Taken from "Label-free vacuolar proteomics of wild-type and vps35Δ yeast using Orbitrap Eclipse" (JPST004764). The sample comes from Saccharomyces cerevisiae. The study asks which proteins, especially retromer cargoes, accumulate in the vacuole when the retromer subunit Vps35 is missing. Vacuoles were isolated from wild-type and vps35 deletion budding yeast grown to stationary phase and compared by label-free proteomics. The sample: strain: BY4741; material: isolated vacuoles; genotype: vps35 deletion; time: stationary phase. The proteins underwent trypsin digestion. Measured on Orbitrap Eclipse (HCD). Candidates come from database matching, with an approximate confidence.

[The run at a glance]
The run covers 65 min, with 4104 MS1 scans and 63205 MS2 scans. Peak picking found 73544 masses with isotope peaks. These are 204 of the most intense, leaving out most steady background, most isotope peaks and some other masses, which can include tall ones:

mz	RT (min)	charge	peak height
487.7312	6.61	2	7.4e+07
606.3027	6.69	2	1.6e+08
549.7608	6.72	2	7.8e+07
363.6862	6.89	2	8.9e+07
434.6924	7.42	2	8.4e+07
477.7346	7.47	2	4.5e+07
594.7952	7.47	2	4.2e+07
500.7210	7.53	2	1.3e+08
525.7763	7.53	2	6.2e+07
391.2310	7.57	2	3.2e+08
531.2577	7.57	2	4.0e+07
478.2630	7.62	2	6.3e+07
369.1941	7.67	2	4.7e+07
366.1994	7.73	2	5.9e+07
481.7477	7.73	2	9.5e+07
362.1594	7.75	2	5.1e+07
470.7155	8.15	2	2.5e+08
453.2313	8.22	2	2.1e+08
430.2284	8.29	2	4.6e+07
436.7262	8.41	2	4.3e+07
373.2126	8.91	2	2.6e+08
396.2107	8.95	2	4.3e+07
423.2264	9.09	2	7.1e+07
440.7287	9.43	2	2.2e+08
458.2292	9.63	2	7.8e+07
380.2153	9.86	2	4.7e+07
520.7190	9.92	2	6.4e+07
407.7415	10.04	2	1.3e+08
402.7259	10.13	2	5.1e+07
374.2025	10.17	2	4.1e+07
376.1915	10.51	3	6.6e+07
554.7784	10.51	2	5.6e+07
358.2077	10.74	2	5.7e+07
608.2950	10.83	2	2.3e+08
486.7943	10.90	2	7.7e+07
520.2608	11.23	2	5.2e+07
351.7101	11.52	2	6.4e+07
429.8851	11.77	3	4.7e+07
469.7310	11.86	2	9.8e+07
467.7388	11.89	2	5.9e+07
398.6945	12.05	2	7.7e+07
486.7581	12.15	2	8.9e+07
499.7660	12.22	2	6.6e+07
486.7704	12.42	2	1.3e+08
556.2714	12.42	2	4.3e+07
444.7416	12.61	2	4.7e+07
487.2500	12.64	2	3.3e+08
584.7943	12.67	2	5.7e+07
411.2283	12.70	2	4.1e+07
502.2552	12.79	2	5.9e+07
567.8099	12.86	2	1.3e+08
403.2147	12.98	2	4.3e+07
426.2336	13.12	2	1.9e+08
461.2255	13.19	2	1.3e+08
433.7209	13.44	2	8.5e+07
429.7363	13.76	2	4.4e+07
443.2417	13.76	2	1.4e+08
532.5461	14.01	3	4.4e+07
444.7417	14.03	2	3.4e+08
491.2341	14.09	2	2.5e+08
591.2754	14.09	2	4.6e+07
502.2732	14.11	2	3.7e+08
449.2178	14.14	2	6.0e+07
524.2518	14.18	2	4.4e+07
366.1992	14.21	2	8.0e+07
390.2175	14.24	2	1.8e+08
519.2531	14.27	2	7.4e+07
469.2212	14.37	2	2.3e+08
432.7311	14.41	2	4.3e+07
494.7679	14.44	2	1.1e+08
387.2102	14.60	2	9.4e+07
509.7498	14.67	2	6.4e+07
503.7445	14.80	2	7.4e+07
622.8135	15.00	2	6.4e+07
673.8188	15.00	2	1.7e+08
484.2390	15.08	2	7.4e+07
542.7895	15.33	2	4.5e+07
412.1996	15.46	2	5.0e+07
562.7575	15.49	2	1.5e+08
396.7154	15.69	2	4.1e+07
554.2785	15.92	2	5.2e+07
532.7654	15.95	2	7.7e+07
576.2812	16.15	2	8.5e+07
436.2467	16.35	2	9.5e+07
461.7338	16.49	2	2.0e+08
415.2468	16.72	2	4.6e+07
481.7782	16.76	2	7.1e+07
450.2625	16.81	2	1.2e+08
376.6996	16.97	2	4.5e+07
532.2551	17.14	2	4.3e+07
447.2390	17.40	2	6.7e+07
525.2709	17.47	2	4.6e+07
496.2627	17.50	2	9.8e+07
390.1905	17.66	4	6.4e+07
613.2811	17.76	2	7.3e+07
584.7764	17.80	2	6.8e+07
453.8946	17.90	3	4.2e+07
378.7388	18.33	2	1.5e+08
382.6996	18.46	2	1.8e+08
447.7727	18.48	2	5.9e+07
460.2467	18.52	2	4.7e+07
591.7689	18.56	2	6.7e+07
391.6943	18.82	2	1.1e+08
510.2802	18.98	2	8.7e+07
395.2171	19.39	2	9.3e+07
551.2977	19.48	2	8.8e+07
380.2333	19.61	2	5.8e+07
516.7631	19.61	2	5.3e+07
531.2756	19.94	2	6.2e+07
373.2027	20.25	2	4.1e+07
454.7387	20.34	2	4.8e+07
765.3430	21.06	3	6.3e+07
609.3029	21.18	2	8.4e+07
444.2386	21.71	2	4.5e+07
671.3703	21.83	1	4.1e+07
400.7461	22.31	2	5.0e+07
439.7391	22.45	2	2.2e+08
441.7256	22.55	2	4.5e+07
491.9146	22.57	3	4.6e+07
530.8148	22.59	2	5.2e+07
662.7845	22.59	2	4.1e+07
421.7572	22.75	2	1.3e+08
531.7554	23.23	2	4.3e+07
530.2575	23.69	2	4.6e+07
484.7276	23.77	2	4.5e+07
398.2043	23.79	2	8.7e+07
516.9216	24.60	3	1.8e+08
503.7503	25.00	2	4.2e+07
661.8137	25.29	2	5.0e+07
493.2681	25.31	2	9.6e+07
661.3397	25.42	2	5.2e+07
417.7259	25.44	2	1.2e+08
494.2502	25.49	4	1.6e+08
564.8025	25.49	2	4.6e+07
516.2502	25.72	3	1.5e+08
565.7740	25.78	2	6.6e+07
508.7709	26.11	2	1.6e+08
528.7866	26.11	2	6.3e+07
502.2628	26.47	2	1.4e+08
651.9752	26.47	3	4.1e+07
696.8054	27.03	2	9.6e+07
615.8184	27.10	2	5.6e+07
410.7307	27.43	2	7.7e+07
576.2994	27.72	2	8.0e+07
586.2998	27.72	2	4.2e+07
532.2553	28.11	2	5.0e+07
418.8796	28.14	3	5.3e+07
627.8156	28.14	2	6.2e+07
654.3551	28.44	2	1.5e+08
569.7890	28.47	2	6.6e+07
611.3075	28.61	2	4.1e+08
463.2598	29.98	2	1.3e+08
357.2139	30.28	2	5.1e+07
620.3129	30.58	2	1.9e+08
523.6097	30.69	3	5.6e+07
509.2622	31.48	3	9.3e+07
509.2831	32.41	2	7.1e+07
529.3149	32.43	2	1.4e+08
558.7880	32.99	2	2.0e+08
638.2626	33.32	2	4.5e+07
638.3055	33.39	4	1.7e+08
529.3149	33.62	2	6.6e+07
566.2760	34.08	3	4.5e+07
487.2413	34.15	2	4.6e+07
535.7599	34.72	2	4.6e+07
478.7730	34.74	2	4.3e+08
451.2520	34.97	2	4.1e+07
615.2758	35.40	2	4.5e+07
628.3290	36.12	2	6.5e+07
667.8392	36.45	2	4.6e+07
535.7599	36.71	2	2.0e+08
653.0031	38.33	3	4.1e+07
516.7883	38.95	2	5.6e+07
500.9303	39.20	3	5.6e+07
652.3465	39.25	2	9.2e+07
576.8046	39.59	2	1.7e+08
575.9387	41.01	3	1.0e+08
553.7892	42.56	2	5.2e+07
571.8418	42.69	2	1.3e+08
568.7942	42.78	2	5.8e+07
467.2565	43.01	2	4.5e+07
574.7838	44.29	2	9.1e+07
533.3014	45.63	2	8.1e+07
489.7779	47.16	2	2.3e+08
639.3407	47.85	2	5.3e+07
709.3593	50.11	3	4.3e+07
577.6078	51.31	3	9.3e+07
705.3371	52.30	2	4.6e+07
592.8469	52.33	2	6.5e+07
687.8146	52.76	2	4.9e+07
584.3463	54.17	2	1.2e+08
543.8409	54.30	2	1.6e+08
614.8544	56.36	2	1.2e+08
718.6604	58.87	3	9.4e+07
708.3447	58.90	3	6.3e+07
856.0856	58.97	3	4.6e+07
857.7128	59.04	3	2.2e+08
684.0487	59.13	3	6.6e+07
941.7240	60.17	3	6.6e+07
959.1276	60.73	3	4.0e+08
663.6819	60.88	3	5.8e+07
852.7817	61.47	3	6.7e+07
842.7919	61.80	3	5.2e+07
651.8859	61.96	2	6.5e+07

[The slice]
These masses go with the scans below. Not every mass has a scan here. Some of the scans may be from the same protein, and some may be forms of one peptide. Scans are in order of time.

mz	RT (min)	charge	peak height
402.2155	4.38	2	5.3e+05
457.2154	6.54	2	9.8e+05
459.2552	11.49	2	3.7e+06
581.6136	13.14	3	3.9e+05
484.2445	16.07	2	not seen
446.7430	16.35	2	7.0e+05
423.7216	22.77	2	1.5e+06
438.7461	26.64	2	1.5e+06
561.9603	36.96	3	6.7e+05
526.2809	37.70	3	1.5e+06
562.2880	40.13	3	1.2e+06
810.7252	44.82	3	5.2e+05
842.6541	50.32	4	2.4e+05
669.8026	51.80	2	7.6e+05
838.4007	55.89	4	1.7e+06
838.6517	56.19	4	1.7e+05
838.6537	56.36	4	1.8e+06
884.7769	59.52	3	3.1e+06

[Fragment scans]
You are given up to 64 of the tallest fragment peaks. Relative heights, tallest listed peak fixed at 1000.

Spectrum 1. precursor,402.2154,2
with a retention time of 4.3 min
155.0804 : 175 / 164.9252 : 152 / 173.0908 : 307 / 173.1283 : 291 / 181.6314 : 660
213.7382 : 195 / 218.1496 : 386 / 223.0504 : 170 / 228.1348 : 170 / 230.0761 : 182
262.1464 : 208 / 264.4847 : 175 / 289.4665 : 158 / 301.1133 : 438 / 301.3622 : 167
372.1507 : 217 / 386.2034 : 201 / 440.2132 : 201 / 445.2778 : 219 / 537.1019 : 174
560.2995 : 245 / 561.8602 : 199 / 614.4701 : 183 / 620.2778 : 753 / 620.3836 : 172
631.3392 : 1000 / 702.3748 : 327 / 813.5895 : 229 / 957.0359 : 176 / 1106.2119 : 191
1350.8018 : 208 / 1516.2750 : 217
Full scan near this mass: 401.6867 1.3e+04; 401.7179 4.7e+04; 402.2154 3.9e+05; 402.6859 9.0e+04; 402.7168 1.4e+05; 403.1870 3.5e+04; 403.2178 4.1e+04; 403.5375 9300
What each peak is: b(2)-H2O at 155.08, b(2) at 173.09, y(2) at 218.15, int. ADN at 301.11, int. AADN at 372.15, y(4) at 445.28, y(5) at 560.30, y(6) at 631.34, y(7) at 702.37
What it could be: {"TAADNIAK": "firm"}
Source protein: Fumarate reductase 2 (OSM1, P21375)

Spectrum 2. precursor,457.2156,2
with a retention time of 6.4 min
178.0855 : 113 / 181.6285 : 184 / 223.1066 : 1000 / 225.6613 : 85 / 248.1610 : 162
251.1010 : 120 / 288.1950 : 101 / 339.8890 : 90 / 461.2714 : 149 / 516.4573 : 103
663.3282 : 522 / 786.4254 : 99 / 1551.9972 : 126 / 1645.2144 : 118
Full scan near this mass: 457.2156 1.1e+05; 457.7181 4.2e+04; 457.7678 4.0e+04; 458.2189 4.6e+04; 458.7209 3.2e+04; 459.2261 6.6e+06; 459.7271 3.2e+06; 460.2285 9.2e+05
What each peak is: a(2) at 223.11, y(2) at 248.16, b(2) at 251.10, y(4) at 461.27, y(6) at 663.33
What it could be: {"SYSDVNTK": "good"}
Source protein: Fumarate reductase 2 (OSM1, P21375)

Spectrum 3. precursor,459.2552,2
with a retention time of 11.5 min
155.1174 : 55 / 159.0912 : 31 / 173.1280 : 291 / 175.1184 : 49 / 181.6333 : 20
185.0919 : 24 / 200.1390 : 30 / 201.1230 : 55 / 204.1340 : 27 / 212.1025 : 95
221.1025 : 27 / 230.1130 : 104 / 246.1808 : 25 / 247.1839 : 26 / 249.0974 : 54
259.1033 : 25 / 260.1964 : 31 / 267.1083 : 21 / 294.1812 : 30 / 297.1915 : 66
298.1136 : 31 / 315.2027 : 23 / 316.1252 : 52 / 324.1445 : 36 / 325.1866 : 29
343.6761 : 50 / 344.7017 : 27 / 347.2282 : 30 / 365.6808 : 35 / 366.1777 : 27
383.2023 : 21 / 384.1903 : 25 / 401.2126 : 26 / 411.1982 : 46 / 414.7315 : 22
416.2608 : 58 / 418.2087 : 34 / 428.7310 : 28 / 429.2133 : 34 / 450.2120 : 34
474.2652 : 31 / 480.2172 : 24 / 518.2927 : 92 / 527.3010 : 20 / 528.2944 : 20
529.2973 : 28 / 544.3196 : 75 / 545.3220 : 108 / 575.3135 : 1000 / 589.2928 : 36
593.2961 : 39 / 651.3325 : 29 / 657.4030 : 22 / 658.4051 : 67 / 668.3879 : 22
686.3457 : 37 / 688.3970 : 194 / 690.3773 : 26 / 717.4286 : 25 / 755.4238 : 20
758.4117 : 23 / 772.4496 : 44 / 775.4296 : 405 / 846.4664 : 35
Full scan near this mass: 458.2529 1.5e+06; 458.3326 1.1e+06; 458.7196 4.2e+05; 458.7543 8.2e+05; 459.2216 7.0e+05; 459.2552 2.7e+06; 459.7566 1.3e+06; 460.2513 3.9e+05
What each peak is: int. SI-CO at 173.13, int. SI at 201.12, b(3)-H2O at 212.10, b(3) at 230.11, y(2) at 260.20, int. GGNS at 316.13, b(4)-H2O at 325.19, y(7)^2 at 344.70, y(3) at 347.23, y(9)-H2O^2 at 414.73, y(5) at 518.29, y(6) at 575.31, y(7) at 688.40, y(8) at 775.43, y(9) at 846.47
What it could be: {"AASIGGNSIK": "firm"}
Source protein: Fumarate reductase 2 (OSM1, P21375)
Likely interfering peptide: GSNLQQIR [z=2] - y(1) at 175.12, b(3) at 259.10, y(3) at 416.26, y(4) at 544.32, y(5) at 657.40

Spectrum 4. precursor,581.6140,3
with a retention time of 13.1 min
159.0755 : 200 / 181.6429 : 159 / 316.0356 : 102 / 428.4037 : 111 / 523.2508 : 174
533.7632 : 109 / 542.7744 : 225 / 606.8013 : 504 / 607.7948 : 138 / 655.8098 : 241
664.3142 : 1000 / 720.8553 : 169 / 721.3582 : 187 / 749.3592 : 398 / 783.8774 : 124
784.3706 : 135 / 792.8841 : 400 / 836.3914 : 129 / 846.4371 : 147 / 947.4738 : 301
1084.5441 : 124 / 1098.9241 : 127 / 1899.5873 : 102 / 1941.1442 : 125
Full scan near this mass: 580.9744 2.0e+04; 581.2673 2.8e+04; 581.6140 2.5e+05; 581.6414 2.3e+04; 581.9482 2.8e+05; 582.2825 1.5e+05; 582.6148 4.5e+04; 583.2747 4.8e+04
What each peak is: b(2) at 159.08, y(9)-H2O^2 at 533.76, y(9)^2 at 542.77, y(11)^2 at 606.80, y(12)-NH3^2 at 655.81, y(12)^2 at 664.31, y(13)^2 at 720.86, y(13)^2 isotope at 721.36, y(14)^2 at 749.36, y(15)-H2O^2 at 783.88, y(15)-NH3^2 at 784.37, y(15)^2 at 792.88, y(16)^2 at 836.39, y(7) at 846.44, y(8) at 947.47, y(9) at 1084.54
What it could be: {"ASSGIN(+0.98)GAHTDTQQNLK": "firm"}
Source protein: Fumarate reductase 2 (OSM1, P21375)

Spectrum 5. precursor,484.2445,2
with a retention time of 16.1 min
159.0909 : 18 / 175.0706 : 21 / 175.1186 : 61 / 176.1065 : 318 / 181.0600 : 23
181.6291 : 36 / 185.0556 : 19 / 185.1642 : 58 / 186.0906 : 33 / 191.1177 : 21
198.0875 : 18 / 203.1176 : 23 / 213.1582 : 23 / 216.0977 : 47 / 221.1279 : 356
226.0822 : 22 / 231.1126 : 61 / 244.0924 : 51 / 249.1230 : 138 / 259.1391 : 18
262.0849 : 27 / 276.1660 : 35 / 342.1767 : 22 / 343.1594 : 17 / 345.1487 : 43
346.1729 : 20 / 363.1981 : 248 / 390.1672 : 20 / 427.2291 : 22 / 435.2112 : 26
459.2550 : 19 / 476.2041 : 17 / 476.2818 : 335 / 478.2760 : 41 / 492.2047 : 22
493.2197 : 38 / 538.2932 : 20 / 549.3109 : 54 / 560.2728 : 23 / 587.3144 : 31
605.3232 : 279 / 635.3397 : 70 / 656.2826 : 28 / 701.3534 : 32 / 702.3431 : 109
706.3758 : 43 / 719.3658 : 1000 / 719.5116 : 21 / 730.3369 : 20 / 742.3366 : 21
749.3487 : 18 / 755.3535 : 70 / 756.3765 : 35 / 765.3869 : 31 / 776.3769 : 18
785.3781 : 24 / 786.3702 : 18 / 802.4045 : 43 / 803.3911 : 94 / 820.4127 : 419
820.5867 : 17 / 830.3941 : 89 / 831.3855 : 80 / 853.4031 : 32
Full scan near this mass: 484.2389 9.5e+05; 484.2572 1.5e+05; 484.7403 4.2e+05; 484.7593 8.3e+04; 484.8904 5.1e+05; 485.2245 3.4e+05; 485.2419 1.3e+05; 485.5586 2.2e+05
What each peak is: y(1) at 175.12, int. TN-H2O at 198.09, int. TN at 216.10, a(2) at 221.13, int. NE-H2O at 226.08, b(2)-H2O at 231.11, int. NE at 244.09, b(2) at 249.12, y(2)-NH3 at 259.14, y(2) at 276.17, y(3)-NH3 at 346.17, y(3) at 363.20, y(4)-NH3 at 459.26, y(4) at 476.28, b(4) at 492.20, y(5)-H2O at 587.31, y(5) at 605.32, y(6)-H2O at 701.35, y(6)-NH3 at 702.34, y(6) at 719.37, y(7)-H2O at 802.40, y(7)-NH3 at 803.39, y(7) at 820.41
What it could be: {"FTNELSTR": "firm"}
Source protein: Fumarate reductase 2 (OSM1, P21375)

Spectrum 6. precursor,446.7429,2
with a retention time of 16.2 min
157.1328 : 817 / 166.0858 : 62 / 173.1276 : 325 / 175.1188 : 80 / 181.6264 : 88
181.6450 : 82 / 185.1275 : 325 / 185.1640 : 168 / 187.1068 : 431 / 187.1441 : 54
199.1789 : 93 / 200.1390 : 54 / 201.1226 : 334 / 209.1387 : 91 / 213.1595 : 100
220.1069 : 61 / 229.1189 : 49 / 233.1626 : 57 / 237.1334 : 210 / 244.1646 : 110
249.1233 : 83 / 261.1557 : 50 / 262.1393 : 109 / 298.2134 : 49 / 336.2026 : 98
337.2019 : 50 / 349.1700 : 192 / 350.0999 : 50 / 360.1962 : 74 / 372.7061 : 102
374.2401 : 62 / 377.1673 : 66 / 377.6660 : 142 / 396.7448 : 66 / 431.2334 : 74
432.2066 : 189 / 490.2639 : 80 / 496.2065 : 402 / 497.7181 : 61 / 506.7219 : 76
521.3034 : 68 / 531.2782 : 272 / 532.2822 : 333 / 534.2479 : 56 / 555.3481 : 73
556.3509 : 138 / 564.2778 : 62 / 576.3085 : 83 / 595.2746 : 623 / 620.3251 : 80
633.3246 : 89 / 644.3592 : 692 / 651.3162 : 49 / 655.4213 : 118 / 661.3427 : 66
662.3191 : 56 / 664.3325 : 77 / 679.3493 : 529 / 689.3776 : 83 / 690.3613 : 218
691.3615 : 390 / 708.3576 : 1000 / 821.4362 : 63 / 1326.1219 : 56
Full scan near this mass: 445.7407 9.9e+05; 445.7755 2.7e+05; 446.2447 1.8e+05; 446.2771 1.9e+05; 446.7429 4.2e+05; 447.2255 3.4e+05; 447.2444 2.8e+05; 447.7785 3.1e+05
What each peak is: a(2) at 157.13, b(2) at 185.13, y(2) at 262.14, b(3) at 298.21, y(3) at 349.17, int. M(+15.99)SD at 350.10, int. LVM(+15.99) at 360.20, y(4)-CH4SO at 432.21, y(4) at 496.21, y(5)-CH4SO at 531.28, y(5) at 595.27, y(6)-CH4SO at 644.36, y(6) at 708.36, y(7) at 821.44
What it could be: {"ALLVM(+15.99)SDK": "firm"}
Source protein: Fumarate reductase 2 (OSM1, P21375)

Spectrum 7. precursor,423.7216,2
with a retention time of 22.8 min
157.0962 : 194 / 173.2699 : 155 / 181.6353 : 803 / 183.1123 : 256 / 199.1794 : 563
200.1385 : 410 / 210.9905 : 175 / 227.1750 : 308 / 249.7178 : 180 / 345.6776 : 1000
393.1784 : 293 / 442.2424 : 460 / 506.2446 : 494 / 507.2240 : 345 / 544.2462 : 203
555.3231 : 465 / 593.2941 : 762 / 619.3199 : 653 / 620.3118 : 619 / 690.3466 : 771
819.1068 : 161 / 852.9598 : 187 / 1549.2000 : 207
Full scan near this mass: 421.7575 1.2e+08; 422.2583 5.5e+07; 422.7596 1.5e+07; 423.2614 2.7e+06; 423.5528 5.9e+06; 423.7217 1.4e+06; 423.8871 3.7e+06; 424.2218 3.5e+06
What each peak is: b(2) at 157.10, y(6)^2 at 345.68, y(3) at 393.18, y(5) at 593.29, y(6) at 690.35
What it could be: {"GVPSLMDK": "good"}
Source protein: Fumarate reductase 2 (OSM1, P21375)

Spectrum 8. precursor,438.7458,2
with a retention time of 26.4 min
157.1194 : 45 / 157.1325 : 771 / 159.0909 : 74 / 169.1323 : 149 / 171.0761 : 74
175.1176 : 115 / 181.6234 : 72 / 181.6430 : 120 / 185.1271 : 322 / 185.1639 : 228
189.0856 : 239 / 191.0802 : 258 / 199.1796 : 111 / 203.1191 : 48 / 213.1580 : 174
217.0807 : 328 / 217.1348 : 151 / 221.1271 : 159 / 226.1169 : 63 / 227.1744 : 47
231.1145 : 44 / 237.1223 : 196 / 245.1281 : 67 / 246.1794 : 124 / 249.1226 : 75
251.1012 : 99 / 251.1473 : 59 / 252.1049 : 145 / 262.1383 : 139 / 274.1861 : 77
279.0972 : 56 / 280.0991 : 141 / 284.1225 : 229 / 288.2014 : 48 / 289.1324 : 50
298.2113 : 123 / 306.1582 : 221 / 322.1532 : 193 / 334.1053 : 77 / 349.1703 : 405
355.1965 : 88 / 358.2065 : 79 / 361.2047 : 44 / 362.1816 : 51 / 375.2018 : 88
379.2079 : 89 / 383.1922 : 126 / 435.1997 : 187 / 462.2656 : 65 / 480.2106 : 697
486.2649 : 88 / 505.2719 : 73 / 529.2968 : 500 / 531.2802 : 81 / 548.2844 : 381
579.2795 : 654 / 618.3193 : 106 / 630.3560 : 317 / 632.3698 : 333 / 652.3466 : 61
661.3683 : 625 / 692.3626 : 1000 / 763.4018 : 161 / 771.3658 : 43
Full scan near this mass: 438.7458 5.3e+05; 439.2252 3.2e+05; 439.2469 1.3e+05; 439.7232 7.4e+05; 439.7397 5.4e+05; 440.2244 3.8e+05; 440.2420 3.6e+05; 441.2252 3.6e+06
Relative to scan 6, this peptide measures about 15.99 Da lighter. Recurring here: that scan's b(2), b(3), y(2) and y(3). Shifted by that mass: scan 6's y(4) to 480.21, y(5) to 579.28, y(6) to 692.36.
What each peak is: a(2) at 157.13, b(2) at 185.13, y(2) at 262.14, b(3) at 298.21, int. MSD at 334.11, y(3) at 349.17, y(4) at 480.21, y(5) at 579.28, y(6) at 692.36
What it could be: {"ALLVMSDK": "firm"}
Source protein: Fumarate reductase 2 (OSM1, P21375)

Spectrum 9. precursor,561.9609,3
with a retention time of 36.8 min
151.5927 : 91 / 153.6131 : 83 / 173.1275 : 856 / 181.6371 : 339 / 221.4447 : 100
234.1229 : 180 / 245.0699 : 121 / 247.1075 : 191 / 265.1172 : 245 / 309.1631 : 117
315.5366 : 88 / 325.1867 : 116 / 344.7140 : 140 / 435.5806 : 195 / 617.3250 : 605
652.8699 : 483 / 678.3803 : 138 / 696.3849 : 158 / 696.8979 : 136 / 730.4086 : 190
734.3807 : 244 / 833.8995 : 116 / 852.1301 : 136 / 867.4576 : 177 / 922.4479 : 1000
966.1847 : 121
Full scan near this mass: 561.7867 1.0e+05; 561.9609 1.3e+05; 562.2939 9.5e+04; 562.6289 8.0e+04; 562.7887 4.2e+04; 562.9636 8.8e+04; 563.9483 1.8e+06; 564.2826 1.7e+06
What each peak is: a(2) at 265.12, y(6)^2 at 309.16, int. PNL at 325.19, y(12)^3 at 435.58, y(6) at 617.33, y(12)^2 at 652.87, y(13)^2 at 696.38, y(7) at 730.41
What it could be: {"EYSPNLIHLPTTNGK": "good"}
Source protein: Fumarate reductase 2 (OSM1, P21375)

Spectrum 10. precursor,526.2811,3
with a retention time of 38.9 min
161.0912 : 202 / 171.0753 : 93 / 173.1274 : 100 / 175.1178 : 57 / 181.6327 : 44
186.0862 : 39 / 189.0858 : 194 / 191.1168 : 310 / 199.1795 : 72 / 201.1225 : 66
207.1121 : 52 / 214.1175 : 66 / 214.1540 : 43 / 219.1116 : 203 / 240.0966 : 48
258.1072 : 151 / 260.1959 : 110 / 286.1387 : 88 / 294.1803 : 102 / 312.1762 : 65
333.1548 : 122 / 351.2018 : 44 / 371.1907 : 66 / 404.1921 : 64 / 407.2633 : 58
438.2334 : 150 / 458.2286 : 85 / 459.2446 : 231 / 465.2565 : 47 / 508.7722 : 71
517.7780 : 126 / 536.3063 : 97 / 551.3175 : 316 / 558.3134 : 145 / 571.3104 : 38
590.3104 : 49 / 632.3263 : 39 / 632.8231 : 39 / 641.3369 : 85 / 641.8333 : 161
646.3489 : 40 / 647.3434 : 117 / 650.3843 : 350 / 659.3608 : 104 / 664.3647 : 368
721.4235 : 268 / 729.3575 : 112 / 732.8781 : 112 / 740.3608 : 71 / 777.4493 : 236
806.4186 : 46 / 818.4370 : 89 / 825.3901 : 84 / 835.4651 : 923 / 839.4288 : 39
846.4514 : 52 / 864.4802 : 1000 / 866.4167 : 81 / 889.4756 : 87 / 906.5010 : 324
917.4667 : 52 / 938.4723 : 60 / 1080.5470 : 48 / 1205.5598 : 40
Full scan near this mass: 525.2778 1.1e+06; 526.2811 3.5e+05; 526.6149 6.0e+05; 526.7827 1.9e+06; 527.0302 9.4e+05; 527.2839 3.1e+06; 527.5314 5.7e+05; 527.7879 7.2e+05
What each peak is: nothing assigned
What it could be: no peptide assigned

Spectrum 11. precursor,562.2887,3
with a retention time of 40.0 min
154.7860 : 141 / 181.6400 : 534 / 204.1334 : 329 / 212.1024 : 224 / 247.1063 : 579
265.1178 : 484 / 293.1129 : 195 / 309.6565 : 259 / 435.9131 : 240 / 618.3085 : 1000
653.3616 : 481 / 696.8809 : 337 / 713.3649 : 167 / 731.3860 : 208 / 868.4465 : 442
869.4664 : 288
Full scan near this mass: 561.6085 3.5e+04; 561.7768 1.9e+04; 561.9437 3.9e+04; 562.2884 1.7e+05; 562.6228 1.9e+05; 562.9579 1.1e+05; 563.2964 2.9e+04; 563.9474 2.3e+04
Compared with scan 9, this peptide measures about 0.98 Da heavier. Shifted by that mass, divided by the ion's charge: that scan's y(6) to 618.31, y(6)^2 to 309.66, y(7) to 731.39, y(12)^2 to 653.36, y(13)^2 to 696.88.
What each peak is: y(2) at 204.13, int. PN at 212.10, a(2) at 265.12, b(2) at 293.11, y(6)^2 at 309.66, y(6) at 618.31, y(12)^2 at 653.36, y(13)^2 at 696.88, y(7) at 731.39, y(8) at 868.45
What it could be: {"EYSPNLIHLPTTN(+0.98)GK": "good"}
Source protein: Fumarate reductase 2 (OSM1, P21375)

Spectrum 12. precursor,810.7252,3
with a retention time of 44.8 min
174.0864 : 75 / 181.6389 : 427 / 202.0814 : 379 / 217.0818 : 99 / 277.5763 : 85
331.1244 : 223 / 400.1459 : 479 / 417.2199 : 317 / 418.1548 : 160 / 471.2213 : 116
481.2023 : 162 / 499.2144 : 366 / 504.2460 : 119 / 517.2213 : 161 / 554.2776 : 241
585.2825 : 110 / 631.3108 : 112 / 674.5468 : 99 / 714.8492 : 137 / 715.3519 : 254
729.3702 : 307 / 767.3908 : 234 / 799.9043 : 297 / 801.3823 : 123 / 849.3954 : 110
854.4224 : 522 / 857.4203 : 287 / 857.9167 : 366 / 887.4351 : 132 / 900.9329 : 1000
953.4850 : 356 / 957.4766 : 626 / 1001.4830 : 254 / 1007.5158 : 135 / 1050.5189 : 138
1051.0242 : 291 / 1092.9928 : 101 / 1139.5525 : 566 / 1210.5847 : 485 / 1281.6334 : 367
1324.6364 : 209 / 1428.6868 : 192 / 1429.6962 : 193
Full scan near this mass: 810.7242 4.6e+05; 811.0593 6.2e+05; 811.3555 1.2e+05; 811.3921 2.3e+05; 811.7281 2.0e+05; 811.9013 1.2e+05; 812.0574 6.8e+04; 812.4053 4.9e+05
What each peak is: a(2) at 174.09, b(2) at 202.08, int. SE at 217.08, b(3) at 331.12, b(4)-H2O at 400.15, y(4) at 417.22, b(4) at 418.15, b(5)-H2O at 499.21, b(5) at 517.22, y(5) at 554.28, y(15)^2 at 714.85, y(8) at 767.39, y(17)^2 at 799.90, y(9) at 854.42, y(18)^2 at 857.42, y(18)^2 isotope at 857.92, y(19)^2 at 900.93, y(10) at 953.49, y(20)^2 at 957.48, y(22)^2 at 1050.52, y(22)^2 isotope at 1051.02, y(12) at 1139.55, y(13) at 1210.58, y(14) at 1281.63, y(15) at 1428.69, y(15) isotope at 1429.70
What it could be: {"NSESVLSN(+0.98)GIFAAGEVSGGVHGANR": "firm"}
Source protein: Fumarate reductase 2 (OSM1, P21375)

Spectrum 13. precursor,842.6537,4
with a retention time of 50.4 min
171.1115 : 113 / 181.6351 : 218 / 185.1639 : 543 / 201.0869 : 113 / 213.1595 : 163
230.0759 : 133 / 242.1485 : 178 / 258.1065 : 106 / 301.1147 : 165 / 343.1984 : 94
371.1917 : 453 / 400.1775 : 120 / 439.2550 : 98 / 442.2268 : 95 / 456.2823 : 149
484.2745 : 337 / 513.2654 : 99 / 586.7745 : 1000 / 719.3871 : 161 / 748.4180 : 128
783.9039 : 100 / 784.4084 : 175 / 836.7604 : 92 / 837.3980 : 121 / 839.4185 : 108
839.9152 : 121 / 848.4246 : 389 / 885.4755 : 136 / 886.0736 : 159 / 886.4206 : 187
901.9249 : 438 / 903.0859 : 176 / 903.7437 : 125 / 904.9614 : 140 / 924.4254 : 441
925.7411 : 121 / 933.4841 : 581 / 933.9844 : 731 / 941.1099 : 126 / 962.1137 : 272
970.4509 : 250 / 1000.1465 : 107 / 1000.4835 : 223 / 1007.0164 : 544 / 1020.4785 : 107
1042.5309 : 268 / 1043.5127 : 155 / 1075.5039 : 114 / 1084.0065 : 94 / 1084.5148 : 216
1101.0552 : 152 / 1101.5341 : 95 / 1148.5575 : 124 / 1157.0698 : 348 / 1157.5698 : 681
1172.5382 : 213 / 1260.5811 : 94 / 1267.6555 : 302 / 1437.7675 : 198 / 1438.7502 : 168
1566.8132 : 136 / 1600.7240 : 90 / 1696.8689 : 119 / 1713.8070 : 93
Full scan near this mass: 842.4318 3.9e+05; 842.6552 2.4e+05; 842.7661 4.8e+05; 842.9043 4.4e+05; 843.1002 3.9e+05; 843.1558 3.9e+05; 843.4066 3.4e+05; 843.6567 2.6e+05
What each peak is: b(2) at 171.11, b(3) at 242.15, int. GAE at 258.11, a(4) at 343.20, b(4) at 371.19, a(5) at 456.28, b(5) at 484.27, y(9)^2 at 586.77, y(22)^3 at 886.07, y(15)^2 at 901.92, y(23)^3 at 924.43, y(24)^3 at 962.11, y(16)^2 at 970.45, y(18)^2 at 1084.01, y(18)^2 isotope at 1084.51, y(9) at 1172.54
What it could be: {"LGAELIDM(+15.99)DQVQVHPTGFIDPNDRENNWK": "good"}
Source protein: Fumarate reductase 2 (OSM1, P21375)

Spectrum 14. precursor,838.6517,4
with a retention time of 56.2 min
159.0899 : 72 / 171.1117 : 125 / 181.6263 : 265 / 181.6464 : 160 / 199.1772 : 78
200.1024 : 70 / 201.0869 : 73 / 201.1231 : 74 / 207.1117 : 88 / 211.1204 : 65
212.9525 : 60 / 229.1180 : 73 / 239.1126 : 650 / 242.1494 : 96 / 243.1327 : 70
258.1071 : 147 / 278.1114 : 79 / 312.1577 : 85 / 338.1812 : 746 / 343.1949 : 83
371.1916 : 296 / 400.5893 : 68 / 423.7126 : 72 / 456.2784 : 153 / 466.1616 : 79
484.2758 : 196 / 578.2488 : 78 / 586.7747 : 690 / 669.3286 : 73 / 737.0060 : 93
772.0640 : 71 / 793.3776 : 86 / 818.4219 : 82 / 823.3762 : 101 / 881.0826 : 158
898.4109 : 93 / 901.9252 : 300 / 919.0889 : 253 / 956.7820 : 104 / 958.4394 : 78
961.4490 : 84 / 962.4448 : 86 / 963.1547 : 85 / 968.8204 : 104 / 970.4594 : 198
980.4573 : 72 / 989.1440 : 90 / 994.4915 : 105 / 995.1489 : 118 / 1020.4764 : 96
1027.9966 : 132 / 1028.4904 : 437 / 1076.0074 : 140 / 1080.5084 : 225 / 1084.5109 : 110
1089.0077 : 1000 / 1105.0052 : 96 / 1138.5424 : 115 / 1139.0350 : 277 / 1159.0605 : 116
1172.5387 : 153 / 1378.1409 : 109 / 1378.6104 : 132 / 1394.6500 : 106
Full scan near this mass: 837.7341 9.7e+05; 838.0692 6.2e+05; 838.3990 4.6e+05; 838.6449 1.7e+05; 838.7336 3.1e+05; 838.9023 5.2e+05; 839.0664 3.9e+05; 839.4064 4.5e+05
Compared with scan 13, this peptide measures about 16.01 Da lighter. Shared peaks include that scan's b(2), b(3), b(4), b(5), y(9), y(9)^2, y(15)^2 and y(16)^2. Shifted by that mass, divided by the ion's charge: that scan's y(23)^3 to 919.09, y(24)^3 to 956.78.
What each peak is: W immonium at 159.09, b(2) at 171.11, b(3) at 242.15, int. GAE at 258.11, a(4) at 343.19, b(4) at 371.19, y(6)^2 at 423.71, a(5) at 456.28, b(5) at 484.28, y(9)^2 at 586.77, y(15)^2 at 901.93, y(23)^3 at 919.09, y(24)^3 at 956.78, b(9) at 958.44, y(7) at 961.45, y(7) isotope at 962.44, y(16)^2 at 970.46, y(9) at 1172.54, y(23)^2 at 1378.14
What it could be: {"LGAELIDMDQVQVHPTGFIDPNDRENNWK": "good"}
Source protein: Fumarate reductase 2 (OSM1, P21375)

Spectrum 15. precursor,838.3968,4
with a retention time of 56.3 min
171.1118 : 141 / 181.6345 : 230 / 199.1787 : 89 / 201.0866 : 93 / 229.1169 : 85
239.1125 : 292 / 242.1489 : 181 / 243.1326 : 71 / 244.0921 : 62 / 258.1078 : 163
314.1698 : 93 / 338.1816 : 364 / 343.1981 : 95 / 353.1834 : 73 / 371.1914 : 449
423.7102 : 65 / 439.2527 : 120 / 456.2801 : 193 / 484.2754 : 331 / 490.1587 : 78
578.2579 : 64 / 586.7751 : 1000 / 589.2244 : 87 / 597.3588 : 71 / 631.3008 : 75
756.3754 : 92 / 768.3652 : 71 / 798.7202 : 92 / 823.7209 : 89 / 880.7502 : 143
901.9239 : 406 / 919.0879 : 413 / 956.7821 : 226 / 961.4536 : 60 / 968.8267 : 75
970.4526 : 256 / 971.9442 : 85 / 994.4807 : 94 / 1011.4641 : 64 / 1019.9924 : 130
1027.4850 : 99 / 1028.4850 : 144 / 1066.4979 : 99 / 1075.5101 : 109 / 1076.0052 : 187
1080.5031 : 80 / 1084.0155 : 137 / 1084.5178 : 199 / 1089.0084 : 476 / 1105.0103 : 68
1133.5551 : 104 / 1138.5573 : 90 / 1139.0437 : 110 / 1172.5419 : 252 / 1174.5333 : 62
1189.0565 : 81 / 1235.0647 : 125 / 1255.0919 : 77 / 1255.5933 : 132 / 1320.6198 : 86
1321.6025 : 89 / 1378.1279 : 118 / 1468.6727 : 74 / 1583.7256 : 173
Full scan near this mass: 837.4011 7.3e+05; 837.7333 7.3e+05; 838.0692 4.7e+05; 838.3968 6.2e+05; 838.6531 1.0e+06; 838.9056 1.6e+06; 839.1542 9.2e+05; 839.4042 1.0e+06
What each peak is: nothing assigned
What it could be: no reliable match

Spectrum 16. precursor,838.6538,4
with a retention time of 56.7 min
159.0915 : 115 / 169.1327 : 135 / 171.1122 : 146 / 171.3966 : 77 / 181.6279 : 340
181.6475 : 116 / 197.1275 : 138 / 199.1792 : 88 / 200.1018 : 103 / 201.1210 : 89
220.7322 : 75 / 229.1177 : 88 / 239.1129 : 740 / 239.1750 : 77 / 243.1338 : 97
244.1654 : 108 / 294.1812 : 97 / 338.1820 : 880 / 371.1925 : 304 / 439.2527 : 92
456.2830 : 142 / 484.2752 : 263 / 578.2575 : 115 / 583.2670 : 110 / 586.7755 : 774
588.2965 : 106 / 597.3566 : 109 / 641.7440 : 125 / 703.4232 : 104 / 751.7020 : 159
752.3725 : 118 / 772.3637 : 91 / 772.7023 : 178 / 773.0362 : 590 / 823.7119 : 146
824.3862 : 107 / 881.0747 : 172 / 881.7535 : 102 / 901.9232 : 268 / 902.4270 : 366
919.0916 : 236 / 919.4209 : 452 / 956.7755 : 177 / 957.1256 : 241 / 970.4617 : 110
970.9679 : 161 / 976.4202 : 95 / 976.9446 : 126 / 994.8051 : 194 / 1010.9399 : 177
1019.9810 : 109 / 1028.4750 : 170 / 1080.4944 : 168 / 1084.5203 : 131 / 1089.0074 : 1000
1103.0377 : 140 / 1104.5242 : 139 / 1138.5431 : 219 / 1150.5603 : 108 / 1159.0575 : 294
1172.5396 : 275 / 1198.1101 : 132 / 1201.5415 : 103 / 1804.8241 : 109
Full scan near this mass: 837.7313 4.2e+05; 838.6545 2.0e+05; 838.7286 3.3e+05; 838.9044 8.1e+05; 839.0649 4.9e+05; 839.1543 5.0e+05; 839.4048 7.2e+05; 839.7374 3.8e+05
Same precursor as scan 14 and at about the same time. The peaks in common include that scan's b(4), b(5), y(9), y(9)^2, y(15)^2, y(16)^2, y(23)^3 and y(24)^3.
What each peak is: W immonium at 159.09, b(2) at 171.11, b(4) at 371.19, a(5) at 456.28, b(5) at 484.28, y(9)-NH3^2 at 578.26, y(9)^2 at 586.78, b(6) at 597.36, y(15)^2 at 901.92, y(15)^2 isotope at 902.43, y(23)^3 at 919.09, y(23)^3 isotope at 919.42, y(24)^3 at 956.78, y(16)^2 at 970.46, y(16)^2 isotope at 970.97, y(17)^2 at 1019.98, y(9) at 1172.54
What it could be: {"LGAELIDMDQVQVHPTGFIDPNDRENNWK": "good"}
Source protein: Fumarate reductase 2 (OSM1, P21375)

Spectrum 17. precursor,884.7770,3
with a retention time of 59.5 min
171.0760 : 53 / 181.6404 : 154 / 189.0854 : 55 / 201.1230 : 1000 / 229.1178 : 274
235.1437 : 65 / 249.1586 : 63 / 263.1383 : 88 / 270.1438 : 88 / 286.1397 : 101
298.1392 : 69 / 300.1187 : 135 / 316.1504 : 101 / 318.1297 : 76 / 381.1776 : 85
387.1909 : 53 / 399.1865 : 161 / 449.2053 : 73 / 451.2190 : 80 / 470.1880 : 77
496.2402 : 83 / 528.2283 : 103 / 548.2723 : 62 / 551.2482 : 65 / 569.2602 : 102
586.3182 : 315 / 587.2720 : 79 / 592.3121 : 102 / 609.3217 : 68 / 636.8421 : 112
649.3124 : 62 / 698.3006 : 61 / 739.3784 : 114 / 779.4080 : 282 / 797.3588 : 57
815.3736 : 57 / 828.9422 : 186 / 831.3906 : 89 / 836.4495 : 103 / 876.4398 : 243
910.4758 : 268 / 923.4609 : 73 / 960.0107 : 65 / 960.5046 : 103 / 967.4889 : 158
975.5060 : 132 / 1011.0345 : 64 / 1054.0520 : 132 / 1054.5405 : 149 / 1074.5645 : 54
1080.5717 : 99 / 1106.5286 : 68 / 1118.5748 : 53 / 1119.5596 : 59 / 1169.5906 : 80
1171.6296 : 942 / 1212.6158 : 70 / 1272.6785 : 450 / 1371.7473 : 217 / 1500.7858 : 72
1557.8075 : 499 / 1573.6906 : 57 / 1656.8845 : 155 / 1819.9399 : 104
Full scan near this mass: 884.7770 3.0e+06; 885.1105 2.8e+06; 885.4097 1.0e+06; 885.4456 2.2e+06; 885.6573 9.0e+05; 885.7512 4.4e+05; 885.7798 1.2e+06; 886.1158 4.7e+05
What each peak is: int. ST-H2O at 171.08, int. ST at 189.09, a(2) at 201.12, b(2) at 229.12, int. VY-CO at 235.14, int. VY at 263.14, int. VGE at 286.14, b(3)-H2O at 298.14, int. STE-H2O at 300.12, b(3) at 316.15, int. STE at 318.13, b(4)-H2O at 399.19, int. YVGE at 449.21, int. STVY at 451.22, b(5)-H2O at 528.23, y(11)^2 at 586.32, y(6) at 592.31, y(12)^2 at 636.84, y(7) at 739.38, y(15)^2 at 779.41, b(8)-H2O at 815.37, y(16)^2 at 828.94, y(8) at 876.44, y(17)^2 at 910.48, y(18)^2 at 960.01, y(18)^2 isotope at 960.50, y(9) at 975.51, y(20)^2 at 1054.05, y(21)^2 at 1118.57, y(11) at 1171.63, y(23)^2 at 1212.62, y(12) at 1272.68, y(13) at 1371.75, y(14) at 1500.79, y(15) at 1557.81, y(16) at 1656.88, y(17) at 1819.94
What it could be: {"DISTESTVYVGEVTPVVHFTMGGVK": "firm"}
Source protein: Fumarate reductase 2 (OSM1, P21375)

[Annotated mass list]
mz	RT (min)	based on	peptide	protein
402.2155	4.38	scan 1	TAADNIAK	OSM1
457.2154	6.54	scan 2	SYSDVNTK	OSM1
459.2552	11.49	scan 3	AASIGGNSIK	OSM1
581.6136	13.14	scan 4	ASSGIN(+0.98)GAHTDTQQNLK	OSM1
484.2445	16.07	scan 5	FTNELSTR	OSM1
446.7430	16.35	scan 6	ALLVM(+15.99)SDK	OSM1
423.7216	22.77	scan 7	GVPSLMDK	OSM1
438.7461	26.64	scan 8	ALLVMSDK	OSM1
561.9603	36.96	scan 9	EYSPNLIHLPTTNGK	OSM1
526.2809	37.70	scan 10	no label	-
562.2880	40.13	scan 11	EYSPNLIHLPTTN(+0.98)GK	OSM1
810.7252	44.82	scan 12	NSESVLSN(+0.98)GIFAAGEVSGGVHGANR	OSM1
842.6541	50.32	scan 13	LGAELIDM(+15.99)DQVQVHPTGFIDPNDRENNWK	OSM1
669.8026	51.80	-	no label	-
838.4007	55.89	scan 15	no label	-
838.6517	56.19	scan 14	LGAELIDMDQVQVHPTGFIDPNDRENNWK	OSM1
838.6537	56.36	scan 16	LGAELIDMDQVQVHPTGFIDPNDRENNWK	OSM1
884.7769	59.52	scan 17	DISTESTVYVGEVTPVVHFTMGGVK	OSM1

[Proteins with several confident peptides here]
- Scans 1, 2, 3, 4, 5, 6, 7, 8, 9, 11, 12, 13, 14, 16 and 17: 11 peptides of Fumarate reductase 2 (OSM1, P21375). These scans cover residues 67-93, 113-120, 241-255, 268-296, 319-326, 344-351, 396-403, 418-442, 453-477 and 492-499 of its 501 residues.